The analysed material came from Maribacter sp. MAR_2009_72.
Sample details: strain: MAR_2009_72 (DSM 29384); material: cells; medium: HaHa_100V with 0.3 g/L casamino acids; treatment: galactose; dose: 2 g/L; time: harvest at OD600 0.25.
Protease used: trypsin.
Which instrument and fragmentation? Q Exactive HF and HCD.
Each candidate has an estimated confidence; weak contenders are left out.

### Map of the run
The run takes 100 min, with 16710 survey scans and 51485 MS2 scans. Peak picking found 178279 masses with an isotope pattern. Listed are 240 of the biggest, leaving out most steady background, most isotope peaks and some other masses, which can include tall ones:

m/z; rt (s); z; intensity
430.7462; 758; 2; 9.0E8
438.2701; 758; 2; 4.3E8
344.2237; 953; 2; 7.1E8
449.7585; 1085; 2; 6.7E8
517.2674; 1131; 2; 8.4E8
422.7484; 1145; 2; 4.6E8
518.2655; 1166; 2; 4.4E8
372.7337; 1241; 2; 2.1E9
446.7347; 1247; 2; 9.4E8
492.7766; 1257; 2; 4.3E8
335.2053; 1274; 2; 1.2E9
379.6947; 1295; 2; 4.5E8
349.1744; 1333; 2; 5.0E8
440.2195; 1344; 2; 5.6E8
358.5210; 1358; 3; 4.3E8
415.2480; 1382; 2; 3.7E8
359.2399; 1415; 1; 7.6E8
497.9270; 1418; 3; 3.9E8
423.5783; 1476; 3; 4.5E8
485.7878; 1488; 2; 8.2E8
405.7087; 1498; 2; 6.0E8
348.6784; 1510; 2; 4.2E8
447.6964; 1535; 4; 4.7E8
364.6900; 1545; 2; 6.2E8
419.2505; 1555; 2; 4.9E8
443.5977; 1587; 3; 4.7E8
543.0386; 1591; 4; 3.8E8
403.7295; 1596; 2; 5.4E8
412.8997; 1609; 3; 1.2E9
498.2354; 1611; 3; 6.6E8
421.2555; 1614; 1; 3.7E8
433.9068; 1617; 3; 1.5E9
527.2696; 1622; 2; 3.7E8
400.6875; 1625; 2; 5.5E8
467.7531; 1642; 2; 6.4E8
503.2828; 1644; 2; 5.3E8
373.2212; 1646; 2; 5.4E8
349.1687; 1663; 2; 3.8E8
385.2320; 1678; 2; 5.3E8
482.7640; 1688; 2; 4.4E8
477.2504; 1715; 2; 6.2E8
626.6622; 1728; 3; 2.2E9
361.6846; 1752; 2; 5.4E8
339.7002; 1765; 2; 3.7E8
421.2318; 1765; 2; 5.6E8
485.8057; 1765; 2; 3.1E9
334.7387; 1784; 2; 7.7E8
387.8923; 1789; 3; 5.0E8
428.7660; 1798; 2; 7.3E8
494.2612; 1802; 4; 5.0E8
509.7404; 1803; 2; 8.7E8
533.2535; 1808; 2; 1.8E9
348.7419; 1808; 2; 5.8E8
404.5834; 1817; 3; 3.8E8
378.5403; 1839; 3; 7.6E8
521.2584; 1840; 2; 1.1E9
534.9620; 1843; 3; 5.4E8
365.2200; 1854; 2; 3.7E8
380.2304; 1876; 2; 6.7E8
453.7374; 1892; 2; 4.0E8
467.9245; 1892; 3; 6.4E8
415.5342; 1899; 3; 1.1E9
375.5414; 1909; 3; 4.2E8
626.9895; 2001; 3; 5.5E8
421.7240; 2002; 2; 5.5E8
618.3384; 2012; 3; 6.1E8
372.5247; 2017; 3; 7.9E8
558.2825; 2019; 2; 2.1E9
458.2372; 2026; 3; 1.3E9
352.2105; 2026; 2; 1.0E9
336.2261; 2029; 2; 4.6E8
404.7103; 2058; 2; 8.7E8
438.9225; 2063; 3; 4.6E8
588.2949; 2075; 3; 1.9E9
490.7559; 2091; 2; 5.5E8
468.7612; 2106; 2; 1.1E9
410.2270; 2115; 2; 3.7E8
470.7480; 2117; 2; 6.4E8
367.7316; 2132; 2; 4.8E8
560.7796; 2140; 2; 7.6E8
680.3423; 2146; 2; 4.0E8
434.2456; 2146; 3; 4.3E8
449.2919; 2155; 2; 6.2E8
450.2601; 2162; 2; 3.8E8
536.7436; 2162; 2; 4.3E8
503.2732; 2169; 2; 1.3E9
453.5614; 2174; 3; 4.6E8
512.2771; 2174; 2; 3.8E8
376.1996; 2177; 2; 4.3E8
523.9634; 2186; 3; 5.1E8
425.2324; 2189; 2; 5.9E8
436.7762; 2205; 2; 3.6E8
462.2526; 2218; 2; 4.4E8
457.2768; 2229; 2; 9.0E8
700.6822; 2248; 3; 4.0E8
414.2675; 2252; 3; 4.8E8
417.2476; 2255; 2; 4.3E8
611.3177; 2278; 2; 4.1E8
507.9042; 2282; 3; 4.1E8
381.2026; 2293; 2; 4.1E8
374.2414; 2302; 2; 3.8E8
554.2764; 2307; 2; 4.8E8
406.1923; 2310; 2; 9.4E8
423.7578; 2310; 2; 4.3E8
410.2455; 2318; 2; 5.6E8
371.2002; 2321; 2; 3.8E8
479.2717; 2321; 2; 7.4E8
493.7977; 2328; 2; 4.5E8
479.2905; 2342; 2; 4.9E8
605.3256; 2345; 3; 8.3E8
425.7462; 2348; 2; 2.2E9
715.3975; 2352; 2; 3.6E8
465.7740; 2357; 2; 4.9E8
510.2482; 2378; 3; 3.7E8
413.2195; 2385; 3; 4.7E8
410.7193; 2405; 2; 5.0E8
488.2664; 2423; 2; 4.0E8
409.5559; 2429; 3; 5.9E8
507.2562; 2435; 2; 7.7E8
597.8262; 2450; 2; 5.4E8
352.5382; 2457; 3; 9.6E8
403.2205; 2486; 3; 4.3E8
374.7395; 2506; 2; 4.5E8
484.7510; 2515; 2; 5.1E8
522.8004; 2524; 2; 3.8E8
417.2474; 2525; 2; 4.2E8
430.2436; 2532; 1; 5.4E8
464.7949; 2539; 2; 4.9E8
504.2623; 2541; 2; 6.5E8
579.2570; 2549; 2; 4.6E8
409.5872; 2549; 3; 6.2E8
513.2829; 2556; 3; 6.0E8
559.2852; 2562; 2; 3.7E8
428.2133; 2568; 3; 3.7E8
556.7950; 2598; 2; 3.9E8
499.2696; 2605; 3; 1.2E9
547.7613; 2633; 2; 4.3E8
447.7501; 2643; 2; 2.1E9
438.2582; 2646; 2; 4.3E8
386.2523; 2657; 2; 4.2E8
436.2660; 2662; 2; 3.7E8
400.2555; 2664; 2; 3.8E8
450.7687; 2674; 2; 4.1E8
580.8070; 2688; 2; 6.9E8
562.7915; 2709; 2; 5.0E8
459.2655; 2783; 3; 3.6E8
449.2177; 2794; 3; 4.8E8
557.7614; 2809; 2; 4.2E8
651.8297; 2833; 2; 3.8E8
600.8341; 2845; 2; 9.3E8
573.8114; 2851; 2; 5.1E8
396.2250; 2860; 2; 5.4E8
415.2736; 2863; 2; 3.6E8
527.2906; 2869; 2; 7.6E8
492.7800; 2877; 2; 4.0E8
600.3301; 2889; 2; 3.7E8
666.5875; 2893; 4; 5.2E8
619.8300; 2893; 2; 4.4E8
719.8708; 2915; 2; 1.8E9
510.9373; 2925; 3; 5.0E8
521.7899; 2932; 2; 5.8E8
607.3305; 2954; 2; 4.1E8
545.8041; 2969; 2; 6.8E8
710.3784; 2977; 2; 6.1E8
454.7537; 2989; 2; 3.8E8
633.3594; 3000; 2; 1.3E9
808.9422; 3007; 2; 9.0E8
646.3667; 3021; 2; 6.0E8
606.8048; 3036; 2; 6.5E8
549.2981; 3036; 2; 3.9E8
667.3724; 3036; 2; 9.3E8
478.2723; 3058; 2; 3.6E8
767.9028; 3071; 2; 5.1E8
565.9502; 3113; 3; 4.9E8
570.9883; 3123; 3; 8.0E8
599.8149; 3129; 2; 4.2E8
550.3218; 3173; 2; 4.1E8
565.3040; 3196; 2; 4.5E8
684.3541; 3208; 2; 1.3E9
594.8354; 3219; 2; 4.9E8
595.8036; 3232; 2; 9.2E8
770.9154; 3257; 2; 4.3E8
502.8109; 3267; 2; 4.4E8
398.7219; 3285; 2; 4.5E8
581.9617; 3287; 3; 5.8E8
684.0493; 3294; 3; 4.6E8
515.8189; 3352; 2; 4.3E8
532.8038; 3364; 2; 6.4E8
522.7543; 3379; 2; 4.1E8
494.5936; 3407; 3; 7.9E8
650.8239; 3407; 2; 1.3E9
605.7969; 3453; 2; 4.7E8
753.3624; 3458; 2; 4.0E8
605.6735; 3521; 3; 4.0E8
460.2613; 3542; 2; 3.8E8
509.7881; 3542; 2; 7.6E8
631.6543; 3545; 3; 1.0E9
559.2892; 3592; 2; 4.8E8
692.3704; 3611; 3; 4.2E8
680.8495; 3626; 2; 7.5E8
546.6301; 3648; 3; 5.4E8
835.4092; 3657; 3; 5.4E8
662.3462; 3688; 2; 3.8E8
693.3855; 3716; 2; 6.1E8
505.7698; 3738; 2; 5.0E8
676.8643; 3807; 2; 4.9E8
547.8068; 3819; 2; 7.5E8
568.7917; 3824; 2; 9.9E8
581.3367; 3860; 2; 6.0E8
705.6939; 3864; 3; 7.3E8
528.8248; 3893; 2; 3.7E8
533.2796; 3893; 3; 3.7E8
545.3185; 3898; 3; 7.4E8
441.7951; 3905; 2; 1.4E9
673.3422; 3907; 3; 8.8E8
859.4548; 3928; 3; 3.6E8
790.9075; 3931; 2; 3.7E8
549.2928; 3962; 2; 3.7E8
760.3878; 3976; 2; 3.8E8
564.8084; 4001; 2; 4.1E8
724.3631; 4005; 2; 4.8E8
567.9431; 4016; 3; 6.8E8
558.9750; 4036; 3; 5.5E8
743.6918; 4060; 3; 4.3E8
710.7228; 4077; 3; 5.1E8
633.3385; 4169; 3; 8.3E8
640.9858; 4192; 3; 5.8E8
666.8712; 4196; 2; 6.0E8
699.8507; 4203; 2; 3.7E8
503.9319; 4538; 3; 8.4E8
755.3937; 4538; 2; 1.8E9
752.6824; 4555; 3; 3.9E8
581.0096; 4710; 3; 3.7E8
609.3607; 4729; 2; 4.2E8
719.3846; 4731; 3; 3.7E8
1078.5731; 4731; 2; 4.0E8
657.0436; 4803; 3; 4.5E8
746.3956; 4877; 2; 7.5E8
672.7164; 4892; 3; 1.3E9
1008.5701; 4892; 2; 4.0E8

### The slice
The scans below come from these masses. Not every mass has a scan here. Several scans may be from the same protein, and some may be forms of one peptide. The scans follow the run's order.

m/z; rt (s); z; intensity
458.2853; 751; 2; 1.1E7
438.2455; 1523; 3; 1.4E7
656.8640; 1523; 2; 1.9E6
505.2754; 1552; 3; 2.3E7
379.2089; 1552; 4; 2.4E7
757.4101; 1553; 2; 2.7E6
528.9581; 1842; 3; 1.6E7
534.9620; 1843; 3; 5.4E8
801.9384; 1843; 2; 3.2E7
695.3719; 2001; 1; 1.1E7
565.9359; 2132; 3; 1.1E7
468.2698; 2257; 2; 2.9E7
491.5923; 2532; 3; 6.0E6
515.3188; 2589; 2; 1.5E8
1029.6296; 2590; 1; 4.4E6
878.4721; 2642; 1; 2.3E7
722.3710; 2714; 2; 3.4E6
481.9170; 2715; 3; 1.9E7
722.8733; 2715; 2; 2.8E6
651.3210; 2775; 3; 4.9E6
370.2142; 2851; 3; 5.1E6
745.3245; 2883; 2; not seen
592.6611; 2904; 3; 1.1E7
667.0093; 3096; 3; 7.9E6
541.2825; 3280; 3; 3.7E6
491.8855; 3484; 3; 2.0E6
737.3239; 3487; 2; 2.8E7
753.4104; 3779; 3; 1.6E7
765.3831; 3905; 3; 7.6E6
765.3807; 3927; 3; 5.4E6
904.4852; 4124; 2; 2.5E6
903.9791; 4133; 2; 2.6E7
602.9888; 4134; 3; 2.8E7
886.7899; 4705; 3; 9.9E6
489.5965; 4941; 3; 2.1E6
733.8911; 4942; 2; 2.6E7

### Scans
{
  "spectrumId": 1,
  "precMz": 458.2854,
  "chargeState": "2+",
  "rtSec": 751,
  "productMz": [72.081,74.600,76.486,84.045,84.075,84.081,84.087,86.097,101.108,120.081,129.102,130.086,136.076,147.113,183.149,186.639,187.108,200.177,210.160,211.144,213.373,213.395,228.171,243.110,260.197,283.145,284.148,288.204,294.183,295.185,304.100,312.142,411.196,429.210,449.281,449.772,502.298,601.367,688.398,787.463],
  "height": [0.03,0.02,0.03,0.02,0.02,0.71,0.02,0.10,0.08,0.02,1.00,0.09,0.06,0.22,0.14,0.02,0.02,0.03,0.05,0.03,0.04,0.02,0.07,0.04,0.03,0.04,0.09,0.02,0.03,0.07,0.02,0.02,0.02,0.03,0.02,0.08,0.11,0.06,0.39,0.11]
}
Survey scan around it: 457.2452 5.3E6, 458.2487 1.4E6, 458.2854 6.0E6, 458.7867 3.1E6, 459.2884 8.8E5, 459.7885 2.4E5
Assignment: KVSVGGQIK
Probability correct: 99%
Other candidates: none in contention
Labelled peaks:
72.08: imm V
84.05: imm Q-17
84.08: imm K-17
86.10: imm L/I
101.11: a1
129.10: y1-18
130.09: y1-17
147.11: y1
200.18: a2
210.16: b2-18
211.14: b2-17
228.17: b2
243.11: internal-GGQ
260.20: y2
449.28: parent-18^2
449.77: parent-17^2
502.30: y5
601.37: y6
688.40: y7
787.46: y8

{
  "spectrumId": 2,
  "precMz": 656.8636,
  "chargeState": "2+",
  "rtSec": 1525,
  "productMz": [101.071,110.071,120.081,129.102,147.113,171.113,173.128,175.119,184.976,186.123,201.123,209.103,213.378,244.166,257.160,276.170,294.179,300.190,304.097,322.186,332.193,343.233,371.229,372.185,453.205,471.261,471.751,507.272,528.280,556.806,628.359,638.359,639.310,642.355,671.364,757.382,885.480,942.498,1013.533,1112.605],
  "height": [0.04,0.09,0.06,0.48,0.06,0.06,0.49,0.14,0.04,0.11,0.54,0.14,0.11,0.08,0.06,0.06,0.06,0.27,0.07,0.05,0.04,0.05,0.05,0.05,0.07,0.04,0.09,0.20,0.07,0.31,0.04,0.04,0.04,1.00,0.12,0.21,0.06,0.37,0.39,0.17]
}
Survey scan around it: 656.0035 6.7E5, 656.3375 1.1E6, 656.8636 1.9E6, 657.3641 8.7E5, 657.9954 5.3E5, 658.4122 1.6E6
Assignment: SIVAGKDPQLER
Probability correct: 99%
Other candidates: none in contention
Labelled peaks:
101.07: imm Q
171.11: internal-VA
173.13: a2
175.12: y1
186.12: internal-GK
201.12: b2
257.16: internal-AGK
300.19: b3
343.23: a4
371.23: b4
372.19: internal-AGKD
471.75: y8^2
507.27: y9^2
528.28: y4-17
556.81: y10^2
642.36: y5
671.36: b7
757.38: y6
885.48: y7
942.50: y8
1013.53: y9
1112.61: y10

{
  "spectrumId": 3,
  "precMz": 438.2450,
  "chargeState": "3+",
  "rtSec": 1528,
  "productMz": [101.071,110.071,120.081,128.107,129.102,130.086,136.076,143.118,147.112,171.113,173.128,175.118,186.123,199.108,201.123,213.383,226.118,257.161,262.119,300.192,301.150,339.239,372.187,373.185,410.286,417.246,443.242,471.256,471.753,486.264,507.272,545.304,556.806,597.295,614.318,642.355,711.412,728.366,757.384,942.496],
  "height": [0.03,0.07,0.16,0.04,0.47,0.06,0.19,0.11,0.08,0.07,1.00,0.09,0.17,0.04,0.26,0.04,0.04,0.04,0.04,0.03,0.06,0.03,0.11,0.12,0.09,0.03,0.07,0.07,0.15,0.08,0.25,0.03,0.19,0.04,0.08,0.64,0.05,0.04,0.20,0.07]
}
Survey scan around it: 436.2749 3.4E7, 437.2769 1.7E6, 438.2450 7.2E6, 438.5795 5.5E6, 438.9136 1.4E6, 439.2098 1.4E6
Same neutral mass as scan 2, at another charge and at about the same time. Recurring here: that scan's b3, y1, y5, y6, y8, y8^2, y9^2 and y10^2.
Assignment: SIVAGKDPQLER
Probability correct: 99%
Other candidates: none in contention
Labelled peaks:
101.07: imm Q
143.12: internal-VA-28
171.11: internal-VA
173.13: a2
175.12: y1
186.12: internal-GK
201.12: b2
226.12: internal-PQ
257.16: internal-AGK
300.19: b3
301.15: internal-GKD
372.19: internal-AGKD
417.25: y3
443.24: y7^2
471.75: y8^2
507.27: y9^2
545.30: y4
556.81: y10^2
642.36: y5
757.38: y6
942.50: y8

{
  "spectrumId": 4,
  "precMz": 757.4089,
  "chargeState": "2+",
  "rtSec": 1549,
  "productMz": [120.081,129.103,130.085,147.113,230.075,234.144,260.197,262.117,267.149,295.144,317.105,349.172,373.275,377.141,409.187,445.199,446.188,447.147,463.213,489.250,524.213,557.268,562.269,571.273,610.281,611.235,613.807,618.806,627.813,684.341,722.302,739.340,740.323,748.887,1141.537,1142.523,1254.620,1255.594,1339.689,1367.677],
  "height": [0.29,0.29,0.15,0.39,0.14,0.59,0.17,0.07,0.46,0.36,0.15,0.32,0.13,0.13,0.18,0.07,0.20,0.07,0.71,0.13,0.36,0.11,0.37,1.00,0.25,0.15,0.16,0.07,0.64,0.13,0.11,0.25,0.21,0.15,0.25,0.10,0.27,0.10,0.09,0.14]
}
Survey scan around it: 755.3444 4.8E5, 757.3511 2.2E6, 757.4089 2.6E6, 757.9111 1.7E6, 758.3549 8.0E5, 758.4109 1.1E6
Assignment: NAFRPHTTSELIK
Probability correct: 90%
Other candidates: none in contention
From: 1,4-dihydroxy-2-naphthoyl-CoA synthase (menB, A0ABY0UCX3, Maribacter dokdonensis)
Labelled peaks:
120.08: imm F
129.10: y1-18
130.09: y1-17
147.11: y1
260.20: y2
562.27: b10-18^2
571.27: b10^2
618.81: b11-18^2
627.81: b11^2
1141.54: b10
1254.62: b11

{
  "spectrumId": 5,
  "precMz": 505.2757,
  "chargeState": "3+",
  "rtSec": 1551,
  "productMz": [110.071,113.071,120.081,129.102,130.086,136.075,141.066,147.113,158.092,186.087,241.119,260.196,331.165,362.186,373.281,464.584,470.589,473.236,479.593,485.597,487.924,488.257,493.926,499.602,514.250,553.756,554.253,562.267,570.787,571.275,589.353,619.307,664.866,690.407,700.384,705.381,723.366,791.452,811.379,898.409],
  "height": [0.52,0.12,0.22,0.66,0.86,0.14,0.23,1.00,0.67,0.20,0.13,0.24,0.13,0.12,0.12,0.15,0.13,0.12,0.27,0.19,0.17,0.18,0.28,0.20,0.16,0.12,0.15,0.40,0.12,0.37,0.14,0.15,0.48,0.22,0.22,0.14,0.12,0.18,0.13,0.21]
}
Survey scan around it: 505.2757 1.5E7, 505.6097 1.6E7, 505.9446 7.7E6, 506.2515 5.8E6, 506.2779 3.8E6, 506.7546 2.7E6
Same neutral mass as scan 4, at another charge and at about the same time. The peaks in common include that scan's b10^2, y1 and y2.
Assignment: NAFRPHTTSELIK
Probability correct: 99%
Other candidates: none in contention
From: 1,4-dihydroxy-2-naphthoyl-CoA synthase (menB, A0ABY0UCX3, Maribacter dokdonensis)
Labelled peaks:
110.07: imm H
120.08: imm F
129.10: y1-18
130.09: y1-17
147.11: y1
158.09: a2
186.09: b2
260.20: y2
362.19: b6^2
373.28: y3
499.60: parent-17^3
562.27: b10-18^2
571.28: b10^2
589.35: y5
619.31: b11-17^2
664.87: y11^2
690.41: y6
700.38: y12^2
723.37: b6
791.45: y7

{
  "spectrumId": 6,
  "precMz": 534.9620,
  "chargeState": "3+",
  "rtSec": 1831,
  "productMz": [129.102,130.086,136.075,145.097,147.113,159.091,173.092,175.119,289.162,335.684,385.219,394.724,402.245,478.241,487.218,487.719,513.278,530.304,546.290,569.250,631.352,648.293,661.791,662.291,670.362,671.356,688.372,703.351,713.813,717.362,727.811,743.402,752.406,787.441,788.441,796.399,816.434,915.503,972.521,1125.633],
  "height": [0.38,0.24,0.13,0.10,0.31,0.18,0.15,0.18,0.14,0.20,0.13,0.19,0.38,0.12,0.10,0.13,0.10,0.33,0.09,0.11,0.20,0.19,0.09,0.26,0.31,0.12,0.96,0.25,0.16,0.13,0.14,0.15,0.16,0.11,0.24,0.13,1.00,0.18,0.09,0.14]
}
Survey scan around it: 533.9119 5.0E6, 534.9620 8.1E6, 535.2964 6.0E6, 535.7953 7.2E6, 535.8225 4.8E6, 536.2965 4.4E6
Assignment: VSGPHPAGLVGTQINR
Probability correct: 99%
Other candidates: none in contention
Labelled peaks:
175.12: y1
289.16: y2
335.68: y6-18^2
385.22: y3-17
402.25: y3
478.24: b5
513.28: y4-17
530.30: y4
631.35: y5
670.36: y6-18
688.37: y6
703.35: b8
743.40: y15-18^2
752.41: y15^2
787.44: y7
788.44: a9
816.43: b9
915.50: b10
972.52: b11
1125.63: y11

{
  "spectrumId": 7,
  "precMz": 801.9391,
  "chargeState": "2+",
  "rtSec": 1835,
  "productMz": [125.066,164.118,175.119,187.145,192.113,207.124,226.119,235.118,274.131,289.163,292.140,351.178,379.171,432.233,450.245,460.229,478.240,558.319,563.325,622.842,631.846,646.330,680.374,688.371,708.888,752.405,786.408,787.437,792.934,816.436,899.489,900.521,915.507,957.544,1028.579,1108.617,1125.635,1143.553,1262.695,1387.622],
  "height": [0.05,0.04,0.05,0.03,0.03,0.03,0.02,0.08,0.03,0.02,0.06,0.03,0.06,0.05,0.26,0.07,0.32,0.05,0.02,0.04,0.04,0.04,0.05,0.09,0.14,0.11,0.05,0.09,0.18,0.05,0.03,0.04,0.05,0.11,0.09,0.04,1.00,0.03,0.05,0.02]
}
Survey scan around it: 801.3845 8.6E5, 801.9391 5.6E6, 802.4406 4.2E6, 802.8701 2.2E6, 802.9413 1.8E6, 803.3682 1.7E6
The same neutral mass as scan 6, at another charge and at about the same time. Shared peaks include scan 6's b9, b10, y1, y2, y6, y7, y11 and y15^2.
Assignment: VSGPHPAGLVGTQINR
Probability correct: 99%
Other candidates: none in contention
Labelled peaks:
175.12: y1
207.12: internal-PH-28
226.12: b3-18
235.12: internal-PH
289.16: y2
292.14: internal-GPH
379.17: internal-SGPH
450.25: a5
460.23: b5-18
478.24: b5
563.33: y11^2
622.84: y12-18^2
631.85: y12^2
646.33: b7
680.37: y13^2
688.37: y6
708.89: y14^2
752.41: y15^2
787.44: y7
792.93: parent-18^2
816.44: b9
900.52: y8
915.51: b10
957.54: y9
1028.58: y10
1108.62: y11-17
1125.64: y11
1262.70: y12

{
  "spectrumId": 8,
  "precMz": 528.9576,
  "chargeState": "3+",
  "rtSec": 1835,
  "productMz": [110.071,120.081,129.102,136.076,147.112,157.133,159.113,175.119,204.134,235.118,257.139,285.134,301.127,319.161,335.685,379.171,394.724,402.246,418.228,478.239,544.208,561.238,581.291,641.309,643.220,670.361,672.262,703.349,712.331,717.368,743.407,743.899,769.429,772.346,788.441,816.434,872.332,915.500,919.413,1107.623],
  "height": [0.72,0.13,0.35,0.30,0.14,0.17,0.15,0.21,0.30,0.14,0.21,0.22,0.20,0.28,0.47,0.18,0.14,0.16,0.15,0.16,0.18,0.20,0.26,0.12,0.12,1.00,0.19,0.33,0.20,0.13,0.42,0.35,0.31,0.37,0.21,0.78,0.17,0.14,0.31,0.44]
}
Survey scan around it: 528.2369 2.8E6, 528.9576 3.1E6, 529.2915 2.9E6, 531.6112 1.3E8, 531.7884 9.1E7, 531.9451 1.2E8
Assignment: VSGPHPAGLVGT[-18.0106]QINR
Probability correct: 40%
Other candidates: none in contention
Labelled peaks:
110.07: imm H
159.11: a2
175.12: y1
235.12: internal-PH
257.14: y4-17^2
335.69: y6^2
379.17: internal-SGPH
402.25: y3
478.24: b5
670.36: y6
703.35: b8
769.43: y7
788.44: a9
816.43: b9
915.50: b10
1107.62: y11

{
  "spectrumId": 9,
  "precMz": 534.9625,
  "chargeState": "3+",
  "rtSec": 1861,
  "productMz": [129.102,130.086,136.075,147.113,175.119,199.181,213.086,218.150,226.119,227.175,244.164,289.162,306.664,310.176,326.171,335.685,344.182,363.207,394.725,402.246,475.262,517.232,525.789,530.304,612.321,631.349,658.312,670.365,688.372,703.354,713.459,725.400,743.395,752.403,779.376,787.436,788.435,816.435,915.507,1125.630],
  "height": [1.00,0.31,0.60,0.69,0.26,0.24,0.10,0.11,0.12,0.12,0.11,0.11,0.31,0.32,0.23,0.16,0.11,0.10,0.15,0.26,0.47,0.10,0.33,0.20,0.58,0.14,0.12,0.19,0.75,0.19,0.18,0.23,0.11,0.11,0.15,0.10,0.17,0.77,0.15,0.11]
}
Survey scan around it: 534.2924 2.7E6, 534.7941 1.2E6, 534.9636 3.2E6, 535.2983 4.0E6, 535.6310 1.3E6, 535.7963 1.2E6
The same precursor as scan 6. Recurring here: that scan's y2, y3, y4, y5, y6, y7, y11 and y15^2.
Assignment: VSGPHPAGLVGTQINR
Probability correct: 99%
Other candidates: none in contention
Labelled peaks:
175.12: y1
226.12: b3-18
289.16: y2
335.69: y6-18^2
402.25: y3
530.30: y4
631.35: y5
670.37: y6-18
688.37: y6
703.35: b8
743.40: y15-18^2
752.40: y15^2
787.44: y7
788.44: a9
816.44: b9
915.51: b10
1125.63: y11

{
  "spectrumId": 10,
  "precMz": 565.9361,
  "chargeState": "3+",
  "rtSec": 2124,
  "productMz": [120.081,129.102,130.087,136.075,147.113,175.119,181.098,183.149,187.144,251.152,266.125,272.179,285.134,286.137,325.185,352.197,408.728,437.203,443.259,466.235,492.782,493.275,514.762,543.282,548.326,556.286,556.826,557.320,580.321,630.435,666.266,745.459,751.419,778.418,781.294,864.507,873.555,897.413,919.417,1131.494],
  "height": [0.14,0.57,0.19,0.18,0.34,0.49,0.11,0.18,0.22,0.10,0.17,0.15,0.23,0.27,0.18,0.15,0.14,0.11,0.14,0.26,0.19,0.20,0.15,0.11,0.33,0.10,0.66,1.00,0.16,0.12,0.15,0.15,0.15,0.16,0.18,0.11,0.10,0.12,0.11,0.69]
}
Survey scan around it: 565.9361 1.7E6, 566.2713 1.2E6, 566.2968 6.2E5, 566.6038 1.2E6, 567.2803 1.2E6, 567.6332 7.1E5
Assignment: VNTIHPGPVDNDMMR
Probability correct: 90%
Other candidates: none in contention
Labelled peaks:
175.12: y1
408.73: b8^2
437.20: y3
666.27: y5
781.29: y6
1131.49: y10

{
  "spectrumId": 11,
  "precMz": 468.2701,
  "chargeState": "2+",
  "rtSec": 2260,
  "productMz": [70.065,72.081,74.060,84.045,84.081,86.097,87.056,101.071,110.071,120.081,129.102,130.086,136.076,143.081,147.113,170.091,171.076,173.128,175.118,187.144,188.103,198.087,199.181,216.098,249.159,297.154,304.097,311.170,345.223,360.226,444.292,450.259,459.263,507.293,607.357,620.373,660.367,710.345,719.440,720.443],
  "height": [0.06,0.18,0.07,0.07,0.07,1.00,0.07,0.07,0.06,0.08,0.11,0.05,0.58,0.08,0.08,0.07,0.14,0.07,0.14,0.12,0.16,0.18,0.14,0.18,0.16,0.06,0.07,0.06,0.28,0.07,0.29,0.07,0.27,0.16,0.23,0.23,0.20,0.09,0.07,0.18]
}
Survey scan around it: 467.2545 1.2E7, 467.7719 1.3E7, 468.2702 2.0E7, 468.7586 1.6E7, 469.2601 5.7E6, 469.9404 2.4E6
Assignment: QSLYVGIR
Probability correct: 90%
Other candidates: none in contention
Labelled peaks:
72.08: imm V
84.05: imm Q-17
86.10: imm L/I
101.07: a1
136.08: imm Y
175.12: y1
188.10: a2
198.09: b2-18
216.10: b2
311.17: b3-18
345.22: y3
444.29: y4
459.26: parent-18^2
607.36: y5
720.44: y6

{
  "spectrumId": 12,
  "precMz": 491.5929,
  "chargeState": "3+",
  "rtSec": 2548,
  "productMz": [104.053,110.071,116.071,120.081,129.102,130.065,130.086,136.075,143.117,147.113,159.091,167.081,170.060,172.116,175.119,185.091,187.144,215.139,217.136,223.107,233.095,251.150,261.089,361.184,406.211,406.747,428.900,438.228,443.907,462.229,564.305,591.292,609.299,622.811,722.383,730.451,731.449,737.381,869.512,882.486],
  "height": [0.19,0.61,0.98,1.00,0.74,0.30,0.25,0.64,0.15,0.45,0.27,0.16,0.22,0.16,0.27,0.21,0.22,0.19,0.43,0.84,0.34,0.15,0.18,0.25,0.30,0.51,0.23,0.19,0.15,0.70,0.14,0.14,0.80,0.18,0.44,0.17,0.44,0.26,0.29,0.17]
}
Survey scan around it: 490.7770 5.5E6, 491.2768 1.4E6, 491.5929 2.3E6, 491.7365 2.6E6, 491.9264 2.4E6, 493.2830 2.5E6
Assignment: RKPDFGKDNWLP
Probability correct: 40%
Other candidates: RKPDFGKDNWIP 20%
The sequence fits with Ile and with Leu.
From: 1,4-dihydroxy-2-naphthoyl-CoA synthase (menB, A0ABY0UCX3, Maribacter dokdonensis), if the peptide is right
Labelled peaks (best match):
116.07: y1
120.08: imm F
159.09: imm W
406.21: y7-18^2
622.81: b10^2

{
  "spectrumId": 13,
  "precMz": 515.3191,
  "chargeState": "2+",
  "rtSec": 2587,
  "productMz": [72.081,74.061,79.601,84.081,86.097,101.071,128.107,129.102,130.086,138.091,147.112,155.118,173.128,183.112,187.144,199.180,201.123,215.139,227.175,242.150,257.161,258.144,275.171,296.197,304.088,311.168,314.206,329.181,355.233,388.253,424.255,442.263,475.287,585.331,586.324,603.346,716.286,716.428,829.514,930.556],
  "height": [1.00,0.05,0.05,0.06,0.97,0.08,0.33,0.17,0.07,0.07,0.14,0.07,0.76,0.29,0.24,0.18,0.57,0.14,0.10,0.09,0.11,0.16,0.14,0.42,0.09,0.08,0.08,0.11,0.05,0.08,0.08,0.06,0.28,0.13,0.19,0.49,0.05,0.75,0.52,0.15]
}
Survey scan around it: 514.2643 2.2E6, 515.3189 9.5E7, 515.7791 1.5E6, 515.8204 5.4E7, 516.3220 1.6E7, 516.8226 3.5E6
Assignment: VTLLQSIQK
Probability correct: 99%
Other candidates: none in contention
Labelled peaks:
72.08: imm V
74.06: imm T
84.08: imm K-17
86.10: imm L/I
101.07: imm Q
129.10: y1-18
130.09: y1-17
147.11: y1
173.13: a2
183.11: b2-18
187.14: internal-TL-28
199.18: internal-LL-28
201.12: b2
215.14: internal-TL
227.18: internal-LL
242.15: internal-LQ
257.16: y2-18
258.14: y2-17
275.17: y2
296.20: b3-18
311.17: internal-LQS-18
314.21: b3
329.18: internal-LQS
355.23: internal-LLQ
388.25: y3
442.26: internal-LLQS
475.29: y4
585.33: y5-18
586.32: y5-17
603.35: y5
716.43: y6
829.51: y7
930.56: y8

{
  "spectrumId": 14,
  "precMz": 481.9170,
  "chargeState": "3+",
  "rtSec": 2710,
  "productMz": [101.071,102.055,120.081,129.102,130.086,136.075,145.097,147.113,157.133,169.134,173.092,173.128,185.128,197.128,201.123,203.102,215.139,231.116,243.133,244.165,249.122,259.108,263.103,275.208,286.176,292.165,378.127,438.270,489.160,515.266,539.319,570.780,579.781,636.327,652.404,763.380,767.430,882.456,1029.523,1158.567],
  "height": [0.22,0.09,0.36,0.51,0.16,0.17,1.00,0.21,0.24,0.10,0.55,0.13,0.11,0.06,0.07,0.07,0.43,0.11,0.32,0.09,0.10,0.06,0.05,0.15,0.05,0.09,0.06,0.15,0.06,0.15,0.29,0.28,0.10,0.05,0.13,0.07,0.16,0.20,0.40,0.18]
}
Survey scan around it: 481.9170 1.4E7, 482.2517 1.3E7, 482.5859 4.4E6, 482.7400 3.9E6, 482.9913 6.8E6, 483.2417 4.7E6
Assignment: TAIEFDDITYKK
Probability correct: 99%
Other candidates: none in contention
From: 1,4-dihydroxy-2-naphthoyl-CoA synthase (menB, A0ABY0UCX3, Maribacter dokdonensis)
Labelled peaks:
102.06: imm E
120.08: imm F
129.10: y1-18
130.09: y1-17
136.08: imm Y
145.10: a2
147.11: y1
157.13: internal-AI-28
173.09: b2
185.13: internal-AI
197.13: internal-IT-18
215.14: internal-IT
243.13: internal-IE
263.10: internal-FD
275.21: y2
286.18: b3
292.17: internal-YK
378.13: internal-FDD
438.27: y3
515.27: y8^2
539.32: y4
570.78: y9-18^2
579.78: y9^2
636.33: y10^2
652.40: y5
767.43: y6
882.46: y7
1029.52: y8
1158.57: y9

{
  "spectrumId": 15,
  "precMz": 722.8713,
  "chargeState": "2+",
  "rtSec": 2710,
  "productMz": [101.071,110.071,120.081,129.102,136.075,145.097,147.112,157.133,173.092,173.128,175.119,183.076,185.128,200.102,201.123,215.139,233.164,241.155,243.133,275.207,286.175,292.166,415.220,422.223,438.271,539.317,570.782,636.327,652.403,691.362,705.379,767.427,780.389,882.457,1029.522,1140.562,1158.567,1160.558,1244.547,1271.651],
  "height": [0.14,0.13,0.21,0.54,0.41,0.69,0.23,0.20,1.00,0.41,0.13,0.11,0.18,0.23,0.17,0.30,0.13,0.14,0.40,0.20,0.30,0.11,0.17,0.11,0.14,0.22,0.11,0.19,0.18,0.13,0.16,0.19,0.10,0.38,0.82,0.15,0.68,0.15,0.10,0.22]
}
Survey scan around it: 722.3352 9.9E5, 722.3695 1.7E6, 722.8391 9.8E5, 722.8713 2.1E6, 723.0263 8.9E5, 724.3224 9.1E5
Assignment: TAIEFDDITYKK isolated at M+1
Probability correct: 99%
Other candidates: none in contention
From: 1,4-dihydroxy-2-naphthoyl-CoA synthase (menB, A0ABY0UCX3, Maribacter dokdonensis)
Labelled peaks:
120.08: imm F
129.10: y1-18
136.08: imm Y
145.10: a2
147.11: y1
157.13: internal-AI-28
173.09: b2
185.13: internal-AI
215.14: internal-IT
243.13: internal-IE
275.21: y2
286.18: b3
292.17: internal-YK
415.22: b4
438.27: y3
539.32: y4
570.78: y9-18^2
636.33: y10^2
652.40: y5
767.43: y6
882.46: y7
1029.52: y8
1140.56: y9-18
1158.57: y9
1271.65: y10

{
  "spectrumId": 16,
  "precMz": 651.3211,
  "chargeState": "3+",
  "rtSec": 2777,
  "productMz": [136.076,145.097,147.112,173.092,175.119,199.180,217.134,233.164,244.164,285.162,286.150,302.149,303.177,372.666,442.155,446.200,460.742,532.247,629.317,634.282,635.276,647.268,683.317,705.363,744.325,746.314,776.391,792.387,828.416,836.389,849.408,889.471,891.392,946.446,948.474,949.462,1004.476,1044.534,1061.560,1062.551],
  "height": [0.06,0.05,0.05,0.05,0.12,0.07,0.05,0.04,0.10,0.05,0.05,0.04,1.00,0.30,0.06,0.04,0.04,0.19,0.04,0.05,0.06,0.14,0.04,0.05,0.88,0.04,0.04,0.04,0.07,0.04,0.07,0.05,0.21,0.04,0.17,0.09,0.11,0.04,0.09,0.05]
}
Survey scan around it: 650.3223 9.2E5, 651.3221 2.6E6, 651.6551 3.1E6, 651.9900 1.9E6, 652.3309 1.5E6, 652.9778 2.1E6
Assignment: ATFTDKQGVLFPDNDQR
Probability correct: 99%
Other candidates: none in contention
Labelled peaks:
145.10: a2
173.09: b2
175.12: y1
286.15: y2-17
302.15: b3-18
303.18: y2
372.67: y6^2
442.16: internal-PDND
446.20: y7^2
532.25: y4
647.27: y5
744.33: y6
792.39: b7
849.41: b8
891.39: y7
948.47: b9
1004.48: y8
1044.53: b10-17
1061.56: b10

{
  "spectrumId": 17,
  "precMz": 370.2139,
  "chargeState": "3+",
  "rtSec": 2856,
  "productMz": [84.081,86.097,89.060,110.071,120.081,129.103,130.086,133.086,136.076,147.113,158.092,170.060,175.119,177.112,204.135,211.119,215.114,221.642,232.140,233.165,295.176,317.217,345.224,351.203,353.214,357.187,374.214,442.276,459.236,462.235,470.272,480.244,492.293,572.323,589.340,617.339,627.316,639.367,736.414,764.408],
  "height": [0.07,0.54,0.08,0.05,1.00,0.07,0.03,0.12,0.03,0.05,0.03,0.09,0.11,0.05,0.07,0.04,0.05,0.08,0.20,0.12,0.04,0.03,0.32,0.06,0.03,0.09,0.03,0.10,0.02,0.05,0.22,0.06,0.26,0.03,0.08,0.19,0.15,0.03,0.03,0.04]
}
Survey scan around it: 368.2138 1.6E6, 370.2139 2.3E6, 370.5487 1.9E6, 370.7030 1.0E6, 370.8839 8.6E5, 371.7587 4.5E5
Assignment: AREIFFLGR
Probability correct: 99%
Other candidates: none in contention
From: 1,4-dihydroxy-2-naphthoyl-CoA synthase (menB, A0ABY0UCX3, Maribacter dokdonensis)
Labelled peaks:
86.10: imm L/I
120.08: imm F
158.09: y1-17
175.12: y1
211.12: b2-17
215.11: y2-17
232.14: y2
345.22: y3
357.19: b3
442.28: a4
470.27: b4
492.29: y4
617.34: b5
639.37: y5
736.41: a6
764.41: b6

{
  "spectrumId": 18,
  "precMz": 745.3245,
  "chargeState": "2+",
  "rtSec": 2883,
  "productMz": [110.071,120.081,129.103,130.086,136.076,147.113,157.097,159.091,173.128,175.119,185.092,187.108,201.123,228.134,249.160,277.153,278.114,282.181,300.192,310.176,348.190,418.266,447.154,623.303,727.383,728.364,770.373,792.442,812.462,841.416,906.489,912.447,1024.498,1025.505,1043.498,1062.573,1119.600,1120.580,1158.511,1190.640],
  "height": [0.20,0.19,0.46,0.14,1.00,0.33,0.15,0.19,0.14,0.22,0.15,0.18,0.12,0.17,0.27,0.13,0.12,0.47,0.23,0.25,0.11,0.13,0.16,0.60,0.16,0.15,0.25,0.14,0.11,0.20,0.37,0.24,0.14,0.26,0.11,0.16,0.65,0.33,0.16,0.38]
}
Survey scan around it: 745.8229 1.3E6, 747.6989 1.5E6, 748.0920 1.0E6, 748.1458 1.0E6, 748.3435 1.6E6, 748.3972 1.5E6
Assignment: SPM[+15.9949]DMAAFPTDYK
Probability correct: 99%
Other candidates: none in contention
Labelled peaks:
120.08: imm F
129.10: y1-18
130.09: y1-17
136.08: imm Y
147.11: y1
157.10: a2
185.09: b2
310.18: y2
447.15: b4
623.30: y5
770.37: y6
841.42: y7
912.45: y8
1158.51: y10

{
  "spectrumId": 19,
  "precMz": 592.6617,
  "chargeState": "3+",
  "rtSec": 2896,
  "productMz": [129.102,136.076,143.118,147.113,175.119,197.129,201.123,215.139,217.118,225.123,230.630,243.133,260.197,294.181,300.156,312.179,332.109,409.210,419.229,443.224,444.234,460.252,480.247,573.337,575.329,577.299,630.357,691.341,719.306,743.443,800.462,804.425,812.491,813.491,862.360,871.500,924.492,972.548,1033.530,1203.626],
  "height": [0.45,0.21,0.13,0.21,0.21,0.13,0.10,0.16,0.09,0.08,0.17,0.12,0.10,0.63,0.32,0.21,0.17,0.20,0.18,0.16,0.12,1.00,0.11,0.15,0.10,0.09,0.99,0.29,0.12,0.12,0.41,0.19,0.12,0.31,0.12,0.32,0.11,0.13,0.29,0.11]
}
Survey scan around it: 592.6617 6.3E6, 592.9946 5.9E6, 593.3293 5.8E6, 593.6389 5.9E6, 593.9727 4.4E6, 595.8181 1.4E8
Assignment: KVEGYNITAGIGIPTSR
Probability correct: 99%
Other candidates: none in contention
Labelled peaks:
136.08: imm Y
175.12: y1
197.13: internal-IT-18
215.14: internal-IT
230.63: y4^2
443.22: y4-17
444.23: b8-18^2
460.25: y4
480.25: b9-17^2
573.34: y5
577.30: b5
630.36: y6
691.34: b6
743.44: y7
800.46: y8
804.43: b7
871.50: y9
972.55: y10
1033.53: b10
1203.63: b12

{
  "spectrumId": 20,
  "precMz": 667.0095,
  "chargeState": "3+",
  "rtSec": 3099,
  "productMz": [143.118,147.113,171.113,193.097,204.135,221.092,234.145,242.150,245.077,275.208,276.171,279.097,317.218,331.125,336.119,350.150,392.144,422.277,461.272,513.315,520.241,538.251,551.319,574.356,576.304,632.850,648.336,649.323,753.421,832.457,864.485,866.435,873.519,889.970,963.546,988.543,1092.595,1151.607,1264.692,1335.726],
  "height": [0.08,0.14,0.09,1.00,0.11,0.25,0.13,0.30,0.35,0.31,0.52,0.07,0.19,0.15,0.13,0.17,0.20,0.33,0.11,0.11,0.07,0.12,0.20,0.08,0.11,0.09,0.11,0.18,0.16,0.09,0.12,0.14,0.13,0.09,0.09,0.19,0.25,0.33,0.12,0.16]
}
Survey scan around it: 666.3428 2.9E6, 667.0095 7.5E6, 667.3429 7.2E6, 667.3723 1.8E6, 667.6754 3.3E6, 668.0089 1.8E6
Assignment: GYDSAGIALYDGNKINLSK
Probability correct: 99%
Other candidates: none in contention
Labelled peaks:
143.12: internal-GI-28
147.11: y1
171.11: internal-GI
193.10: a2
221.09: b2
234.15: y2
242.15: internal-AGI
279.10: internal-YD
331.13: internal-DSAG
336.12: b3
461.27: y4
574.36: y5
576.30: y10^2
632.85: y11^2
753.42: y14^2
832.46: y16^2
873.52: y8
889.97: y17^2
988.54: y9
1151.61: y10
1264.69: y11
1335.73: y12

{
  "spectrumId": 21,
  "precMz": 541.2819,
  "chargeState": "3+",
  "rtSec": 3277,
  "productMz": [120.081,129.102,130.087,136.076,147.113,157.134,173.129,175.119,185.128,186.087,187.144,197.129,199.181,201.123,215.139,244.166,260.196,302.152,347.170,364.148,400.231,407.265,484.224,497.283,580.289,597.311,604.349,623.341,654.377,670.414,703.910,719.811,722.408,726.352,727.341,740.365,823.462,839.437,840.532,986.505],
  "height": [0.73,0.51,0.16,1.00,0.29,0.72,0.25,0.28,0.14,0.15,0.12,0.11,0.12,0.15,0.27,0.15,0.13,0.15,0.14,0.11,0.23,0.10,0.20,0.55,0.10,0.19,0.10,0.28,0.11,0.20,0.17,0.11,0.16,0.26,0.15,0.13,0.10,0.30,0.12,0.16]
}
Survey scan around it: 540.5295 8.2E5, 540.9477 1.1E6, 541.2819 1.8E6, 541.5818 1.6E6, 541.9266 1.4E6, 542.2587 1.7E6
Assignment: KYSFSNATVTDFLK isolated at M+1
Probability correct: 99%
Other candidates: none in contention
Labelled peaks:
120.08: imm F
129.10: y1-18
130.09: y1-17
136.08: imm Y
147.11: y1
260.20: y2
364.15: internal-TDF
407.27: y3
623.34: y5
722.41: y6
727.34: b6
823.46: y7

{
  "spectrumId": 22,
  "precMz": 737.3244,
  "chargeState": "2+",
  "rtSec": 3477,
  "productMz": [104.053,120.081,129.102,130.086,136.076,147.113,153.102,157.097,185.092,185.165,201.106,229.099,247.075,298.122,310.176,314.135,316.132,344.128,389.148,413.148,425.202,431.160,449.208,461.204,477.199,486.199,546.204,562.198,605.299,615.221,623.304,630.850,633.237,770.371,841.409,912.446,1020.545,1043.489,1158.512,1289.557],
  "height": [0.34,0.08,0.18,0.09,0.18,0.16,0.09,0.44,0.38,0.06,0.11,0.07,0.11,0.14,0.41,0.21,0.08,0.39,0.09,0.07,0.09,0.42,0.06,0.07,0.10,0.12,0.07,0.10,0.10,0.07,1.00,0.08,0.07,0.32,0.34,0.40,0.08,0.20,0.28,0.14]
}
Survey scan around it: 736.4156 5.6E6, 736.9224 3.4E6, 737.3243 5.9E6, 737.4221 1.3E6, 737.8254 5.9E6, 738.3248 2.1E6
Relative to scan 18, this peptide measures about 16.00 Da lighter. Recurring here: scan 18's b2, y1, y2, y5, y6, y7, y8 and y10. Moved by the same mass: scan 18's b4 to 431.16.
Assignment: SPMDMAAFPTDYK
Probability correct: 99%
Other candidates: none in contention
Labelled peaks:
104.05: imm M
120.08: imm F
129.10: y1-18
130.09: y1-17
136.08: imm Y
147.11: y1
157.10: a2
185.09: b2
201.11: internal-PM-28
229.10: internal-PM
247.08: internal-MD
298.12: b3-18
310.18: y2
314.14: internal-PTD
316.13: b3
344.13: internal-PMD
389.15: internal-DMAA
413.15: b4-18
425.20: y3
431.16: b4
461.20: internal-FPTD
477.20: internal-PTDY
546.20: internal-PMDMA
562.20: b5
605.30: y5-18
615.22: b6-18
623.30: y5
633.24: b6
770.37: y6
841.41: y7
912.45: y8
1043.49: y9
1158.51: y10
1289.56: y11

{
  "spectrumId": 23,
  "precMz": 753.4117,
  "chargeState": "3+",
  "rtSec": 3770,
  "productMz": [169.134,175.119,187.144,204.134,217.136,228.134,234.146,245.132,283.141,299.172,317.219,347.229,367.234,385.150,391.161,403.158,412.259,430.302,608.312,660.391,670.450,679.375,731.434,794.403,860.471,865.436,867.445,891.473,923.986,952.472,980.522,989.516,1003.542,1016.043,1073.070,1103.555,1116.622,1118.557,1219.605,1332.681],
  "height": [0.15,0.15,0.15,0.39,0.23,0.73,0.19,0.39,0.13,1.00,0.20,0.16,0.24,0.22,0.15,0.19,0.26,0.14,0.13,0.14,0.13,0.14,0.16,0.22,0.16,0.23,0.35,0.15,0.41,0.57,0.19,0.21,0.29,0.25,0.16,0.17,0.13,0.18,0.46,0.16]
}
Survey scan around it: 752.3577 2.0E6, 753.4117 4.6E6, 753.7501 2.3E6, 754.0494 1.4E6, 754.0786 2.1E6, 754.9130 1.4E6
Assignment: INALLTGDKITEEEATELIGK
Probability correct: 99%
Other candidates: none in contention
Labelled peaks:
204.13: y2
228.13: b2
299.17: b3
317.22: y3
412.26: b4
430.30: y4
660.39: y6
731.43: y7
860.47: y8
867.45: y16^2
923.99: y17^2
980.52: y18^2
989.52: y9
1016.04: y19^2
1073.07: y20^2
1118.56: y10
1219.61: y11
1332.68: y12

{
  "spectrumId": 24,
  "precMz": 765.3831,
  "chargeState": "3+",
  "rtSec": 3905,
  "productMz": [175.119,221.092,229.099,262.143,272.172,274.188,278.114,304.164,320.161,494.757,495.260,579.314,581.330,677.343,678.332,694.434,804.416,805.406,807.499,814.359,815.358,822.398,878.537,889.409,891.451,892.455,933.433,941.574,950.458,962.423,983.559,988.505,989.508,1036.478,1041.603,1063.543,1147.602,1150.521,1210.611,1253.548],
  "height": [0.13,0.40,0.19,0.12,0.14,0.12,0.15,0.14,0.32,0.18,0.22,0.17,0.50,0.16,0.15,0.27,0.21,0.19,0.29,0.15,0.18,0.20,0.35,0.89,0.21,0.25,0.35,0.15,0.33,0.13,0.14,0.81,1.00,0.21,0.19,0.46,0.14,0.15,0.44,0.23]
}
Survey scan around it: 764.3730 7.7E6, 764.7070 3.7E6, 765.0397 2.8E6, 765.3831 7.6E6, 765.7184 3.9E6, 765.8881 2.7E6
Assignment: KAAEFMSSNTDAYALLGYTLK
Probability correct: 90%
Other candidates: none in contention
Labelled peaks:
581.33: y5
678.33: b6
807.50: y7
878.54: y8
1041.60: y9
1253.55: b12

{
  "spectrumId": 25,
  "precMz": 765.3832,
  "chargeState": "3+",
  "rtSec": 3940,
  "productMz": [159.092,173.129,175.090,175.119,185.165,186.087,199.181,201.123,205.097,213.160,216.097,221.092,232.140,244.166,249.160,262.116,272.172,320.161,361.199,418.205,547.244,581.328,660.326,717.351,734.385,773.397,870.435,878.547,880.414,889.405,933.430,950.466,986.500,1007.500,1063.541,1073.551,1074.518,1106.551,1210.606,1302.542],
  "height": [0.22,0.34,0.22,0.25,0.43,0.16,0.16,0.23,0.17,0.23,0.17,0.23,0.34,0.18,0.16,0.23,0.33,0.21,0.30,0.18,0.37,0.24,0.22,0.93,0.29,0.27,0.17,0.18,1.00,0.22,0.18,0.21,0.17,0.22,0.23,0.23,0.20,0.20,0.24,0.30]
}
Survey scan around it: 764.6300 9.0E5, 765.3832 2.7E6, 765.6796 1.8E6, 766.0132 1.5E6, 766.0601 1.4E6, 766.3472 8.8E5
Assignment: KAAEFMSSNTDAYALLGYTLK
Probability correct: 60%
Other candidates: FGGATGNFNAHLVAYPSIDWR isolated at M+1 20%
Another sequence also explains some of the peaks.
Labelled peaks (best match):
581.33: y5
660.33: b6-18
878.55: y8
1074.52: b20^2
Likely interfering peptide: AMSAYDKDFSDAIYGIEADGR [z=3] - y1 175.12, y2 232.14, y4 418.21, y5 547.24, y7 717.35, y8 880.41

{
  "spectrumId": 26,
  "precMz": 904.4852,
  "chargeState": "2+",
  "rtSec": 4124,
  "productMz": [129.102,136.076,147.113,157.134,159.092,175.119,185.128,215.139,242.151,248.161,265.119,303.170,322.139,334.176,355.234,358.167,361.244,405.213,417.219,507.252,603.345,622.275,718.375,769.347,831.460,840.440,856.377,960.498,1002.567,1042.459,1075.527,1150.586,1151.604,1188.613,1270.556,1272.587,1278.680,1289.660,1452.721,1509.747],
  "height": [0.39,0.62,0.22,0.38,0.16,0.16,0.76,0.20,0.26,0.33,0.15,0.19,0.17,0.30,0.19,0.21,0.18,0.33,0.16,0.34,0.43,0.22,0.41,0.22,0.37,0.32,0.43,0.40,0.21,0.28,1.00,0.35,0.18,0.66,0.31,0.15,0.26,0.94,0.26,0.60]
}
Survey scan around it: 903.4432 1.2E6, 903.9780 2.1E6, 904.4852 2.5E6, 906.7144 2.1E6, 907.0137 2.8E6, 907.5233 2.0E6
Assignment: LAIGYTLDELDNQITK isolated at M+1
Probability correct: 99%
Other candidates: none in contention
Labelled peaks:
129.10: y1-18
136.08: imm Y
147.11: y1
157.13: a2
185.13: b2
215.14: internal-TL
242.15: internal-QI
248.16: y2
265.12: internal-YT
322.14: internal-GYT
334.18: internal-IGY
355.23: b4
361.24: y3
405.21: internal-AIGY
603.35: y5
718.38: y6
831.46: y7
960.50: y8
1075.53: y9
1188.61: y10
1289.66: y11
1452.72: y12
1509.75: y13

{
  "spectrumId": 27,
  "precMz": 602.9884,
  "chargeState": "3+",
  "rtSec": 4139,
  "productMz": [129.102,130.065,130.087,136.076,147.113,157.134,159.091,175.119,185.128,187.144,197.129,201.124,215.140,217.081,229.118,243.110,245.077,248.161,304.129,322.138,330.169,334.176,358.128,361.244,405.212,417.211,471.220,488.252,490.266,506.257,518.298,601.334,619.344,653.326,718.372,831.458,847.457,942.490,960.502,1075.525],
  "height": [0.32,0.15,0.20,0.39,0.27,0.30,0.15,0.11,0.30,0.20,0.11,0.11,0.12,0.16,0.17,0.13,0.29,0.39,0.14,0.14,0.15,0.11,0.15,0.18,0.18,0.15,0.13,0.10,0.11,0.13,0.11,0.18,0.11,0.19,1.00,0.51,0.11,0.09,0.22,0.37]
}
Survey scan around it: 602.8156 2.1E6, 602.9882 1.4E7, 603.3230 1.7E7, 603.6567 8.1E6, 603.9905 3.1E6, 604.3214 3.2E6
Assignment: LAIGYTLDELDNQITK
Probability correct: 99%
Other candidates: none in contention
Labelled peaks:
129.10: y1-18
130.09: y1-17
136.08: imm Y
147.11: y1
157.13: a2
185.13: b2
187.14: internal-TL-28
197.13: internal-TL-18
201.12: internal-LD-28
215.14: internal-TL
217.08: internal-DE-28
229.12: internal-LD
243.11: internal-NQ
245.08: internal-DE
248.16: y2
304.13: internal-GYT-18
322.14: internal-GYT
330.17: internal-TLD
334.18: internal-IGY
361.24: y3
405.21: internal-AIGY
471.22: internal-LDNQ
518.30: b5
601.33: b6-18
619.34: b6
718.37: y6
831.46: y7
847.46: b8
942.49: y8-18
960.50: y8
1075.53: y9

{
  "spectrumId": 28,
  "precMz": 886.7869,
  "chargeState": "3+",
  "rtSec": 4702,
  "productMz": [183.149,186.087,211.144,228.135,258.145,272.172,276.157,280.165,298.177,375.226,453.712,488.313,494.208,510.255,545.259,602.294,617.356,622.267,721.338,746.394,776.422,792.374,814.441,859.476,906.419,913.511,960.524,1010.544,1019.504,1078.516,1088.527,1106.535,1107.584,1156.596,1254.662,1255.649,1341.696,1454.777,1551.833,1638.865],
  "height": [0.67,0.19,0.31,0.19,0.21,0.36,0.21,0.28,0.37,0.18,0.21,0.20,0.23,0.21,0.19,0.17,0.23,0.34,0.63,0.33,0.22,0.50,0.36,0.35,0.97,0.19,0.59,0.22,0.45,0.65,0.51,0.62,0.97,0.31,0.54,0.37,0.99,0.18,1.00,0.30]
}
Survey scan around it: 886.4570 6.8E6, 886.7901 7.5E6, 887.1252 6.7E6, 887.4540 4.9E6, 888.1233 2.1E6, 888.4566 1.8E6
Assignment: NNHQGAVANISPISFFTLEELVEK isolated at M+1
Probability correct: 99%
Other candidates: none in contention
Labelled peaks:
183.15: internal-PI-28
186.09: internal-QG
211.14: internal-PI
228.14: internal-NI
258.15: y2-18
276.16: y2
280.17: internal-ISP-18
298.18: internal-ISP
375.23: y3
453.71: b9^2
488.31: y4
494.21: b4
510.26: b10^2
545.26: b11-17^2
602.29: b12^2
617.36: y5
622.27: b6
721.34: b7
746.39: y6
776.42: y13^2
792.37: b8
859.48: y7
906.42: b9
960.52: y8
1019.50: b10
1088.53: b11-18
1106.54: b11
1107.58: y9
1254.66: y10
1341.70: y11
1454.78: y12
1551.83: y13
1638.87: y14

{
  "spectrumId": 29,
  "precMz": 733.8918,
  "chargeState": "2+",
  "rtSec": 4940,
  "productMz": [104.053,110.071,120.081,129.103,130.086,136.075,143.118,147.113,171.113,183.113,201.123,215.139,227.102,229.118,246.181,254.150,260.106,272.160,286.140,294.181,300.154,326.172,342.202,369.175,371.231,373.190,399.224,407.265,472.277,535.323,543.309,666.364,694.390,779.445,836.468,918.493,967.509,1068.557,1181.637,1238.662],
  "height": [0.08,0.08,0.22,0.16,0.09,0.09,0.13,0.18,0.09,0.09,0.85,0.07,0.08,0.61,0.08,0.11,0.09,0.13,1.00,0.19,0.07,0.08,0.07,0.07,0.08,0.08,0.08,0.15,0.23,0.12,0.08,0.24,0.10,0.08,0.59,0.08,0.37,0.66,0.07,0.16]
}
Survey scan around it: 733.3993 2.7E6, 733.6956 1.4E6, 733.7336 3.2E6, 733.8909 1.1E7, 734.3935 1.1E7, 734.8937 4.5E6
Assignment: DLGLTMGIMQLFK
Probability correct: 99%
Other candidates: none in contention
Labelled peaks:
104.05: imm M
120.08: imm F
129.10: y1-18
130.09: y1-17
143.12: internal-LG-28
147.11: y1
171.11: internal-LG
201.12: a2
215.14: internal-LT
229.12: b2
254.15: internal-GLT-18
260.11: internal-MQ
272.16: internal-GLT
286.14: b3
294.18: y2
371.23: a4
373.19: internal-IMQ
399.22: b4
407.27: y3
535.32: y4
666.36: y5
779.45: y6
836.47: y7
967.51: y8
1068.56: y9
1181.64: y10
1238.66: y11
Likely interfering peptide: LDLALGFSHNIVFDLAPEVK [z=3] - y2 246.18, b3 342.20, y4 472.28, y5 543.31, y8 918.49

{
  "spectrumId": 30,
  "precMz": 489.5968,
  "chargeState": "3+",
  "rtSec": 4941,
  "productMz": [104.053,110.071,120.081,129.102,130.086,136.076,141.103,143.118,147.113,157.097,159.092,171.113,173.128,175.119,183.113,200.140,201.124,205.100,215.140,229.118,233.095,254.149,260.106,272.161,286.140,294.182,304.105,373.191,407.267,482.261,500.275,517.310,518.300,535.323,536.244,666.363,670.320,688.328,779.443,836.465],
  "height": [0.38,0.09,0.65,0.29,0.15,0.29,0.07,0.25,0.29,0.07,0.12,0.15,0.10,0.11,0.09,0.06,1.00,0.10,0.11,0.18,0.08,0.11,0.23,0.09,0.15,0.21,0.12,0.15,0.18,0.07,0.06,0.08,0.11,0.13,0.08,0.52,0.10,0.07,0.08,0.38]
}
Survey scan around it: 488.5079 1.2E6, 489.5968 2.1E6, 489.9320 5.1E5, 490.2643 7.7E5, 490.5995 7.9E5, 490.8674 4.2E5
The same neutral mass as scan 29, at another charge and at about the same time. Shared peaks include that scan's b3, y1, y2, y3, y4, y5, y6 and y7.
Assignment: DLGLTMGIMQLFK
Probability correct: 99%
Other candidates: none in contention
Labelled peaks:
104.05: imm M
120.08: imm F
129.10: y1-18
130.09: y1-17
143.12: internal-LG-28
147.11: y1
171.11: internal-LG
201.12: a2
205.10: internal-TM-28
215.14: internal-LT
229.12: b2
233.10: internal-TM
254.15: internal-GLT-18
260.11: internal-MQ
272.16: internal-GLT
286.14: b3
294.18: y2
373.19: internal-IMQ
407.27: y3
482.26: b5-18
500.28: b5
517.31: y4-18
518.30: y4-17
535.32: y4
666.36: y5
670.32: b7-18
688.33: b7
779.44: y6
836.47: y7

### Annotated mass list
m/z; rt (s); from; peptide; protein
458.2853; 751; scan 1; KVSVGGQIK; -
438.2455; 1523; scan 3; SIVAGKDPQLER; -
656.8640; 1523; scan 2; SIVAGKDPQLER; -
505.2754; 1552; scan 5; NAFRPHTTSELIK; menB
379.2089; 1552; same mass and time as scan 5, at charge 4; NAFRPHTTSELIK; menB
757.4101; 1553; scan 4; NAFRPHTTSELIK; menB
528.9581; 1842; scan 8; VSGPHPAGLVGT[-18.0106]QINR (only a guess); -
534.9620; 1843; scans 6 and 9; VSGPHPAGLVGTQINR; -
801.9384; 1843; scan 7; VSGPHPAGLVGTQINR; -
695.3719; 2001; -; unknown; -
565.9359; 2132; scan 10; VNTIHPGPVDNDMMR; -
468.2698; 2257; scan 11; QSLYVGIR; -
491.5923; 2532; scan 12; RKPDFGKDNWLP (only a guess); menB, if the peptide is right
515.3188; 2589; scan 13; VTLLQSIQK; -
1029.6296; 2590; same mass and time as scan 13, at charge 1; VTLLQSIQK; -
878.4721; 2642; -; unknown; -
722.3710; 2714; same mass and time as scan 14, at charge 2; TAIEFDDITYKK; menB
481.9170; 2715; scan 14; TAIEFDDITYKK; menB
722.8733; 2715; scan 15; TAIEFDDITYKK isolated at M+1; menB
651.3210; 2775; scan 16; ATFTDKQGVLFPDNDQR; -
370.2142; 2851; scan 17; AREIFFLGR; menB
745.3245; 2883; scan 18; SPM[+15.9949]DMAAFPTDYK; -
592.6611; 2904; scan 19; KVEGYNITAGIGIPTSR; -
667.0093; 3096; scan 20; GYDSAGIALYDGNKINLSK; -
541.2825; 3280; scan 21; KYSFSNATVTDFLK isolated at M+1; -
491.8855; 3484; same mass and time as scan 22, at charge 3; SPMDMAAFPTDYK; -
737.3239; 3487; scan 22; SPMDMAAFPTDYK; -
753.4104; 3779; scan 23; INALLTGDKITEEEATELIGK; -
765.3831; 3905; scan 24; KAAEFMSSNTDAYALLGYTLK; -
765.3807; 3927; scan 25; KAAEFMSSNTDAYALLGYTLK (uncertain); -
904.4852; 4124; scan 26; LAIGYTLDELDNQITK isolated at M+1; -
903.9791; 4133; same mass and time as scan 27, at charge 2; LAIGYTLDELDNQITK; -
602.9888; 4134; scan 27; LAIGYTLDELDNQITK; -
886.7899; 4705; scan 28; NNHQGAVANISPISFFTLEELVEK isolated at M+1; -
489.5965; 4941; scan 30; DLGLTMGIMQLFK; -
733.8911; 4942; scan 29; DLGLTMGIMQLFK; -

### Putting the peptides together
- Scans 4, 5, 14, 15 and 17: 3 peptides of 1,4-dihydroxy-2-naphthoyl-CoA synthase (menB, A0ABY0UCX3, Maribacter dokdonensis). These scans cover residues 47-58, 74-86 and 214-222 of its 319 residues. Scan 12 may belong here too.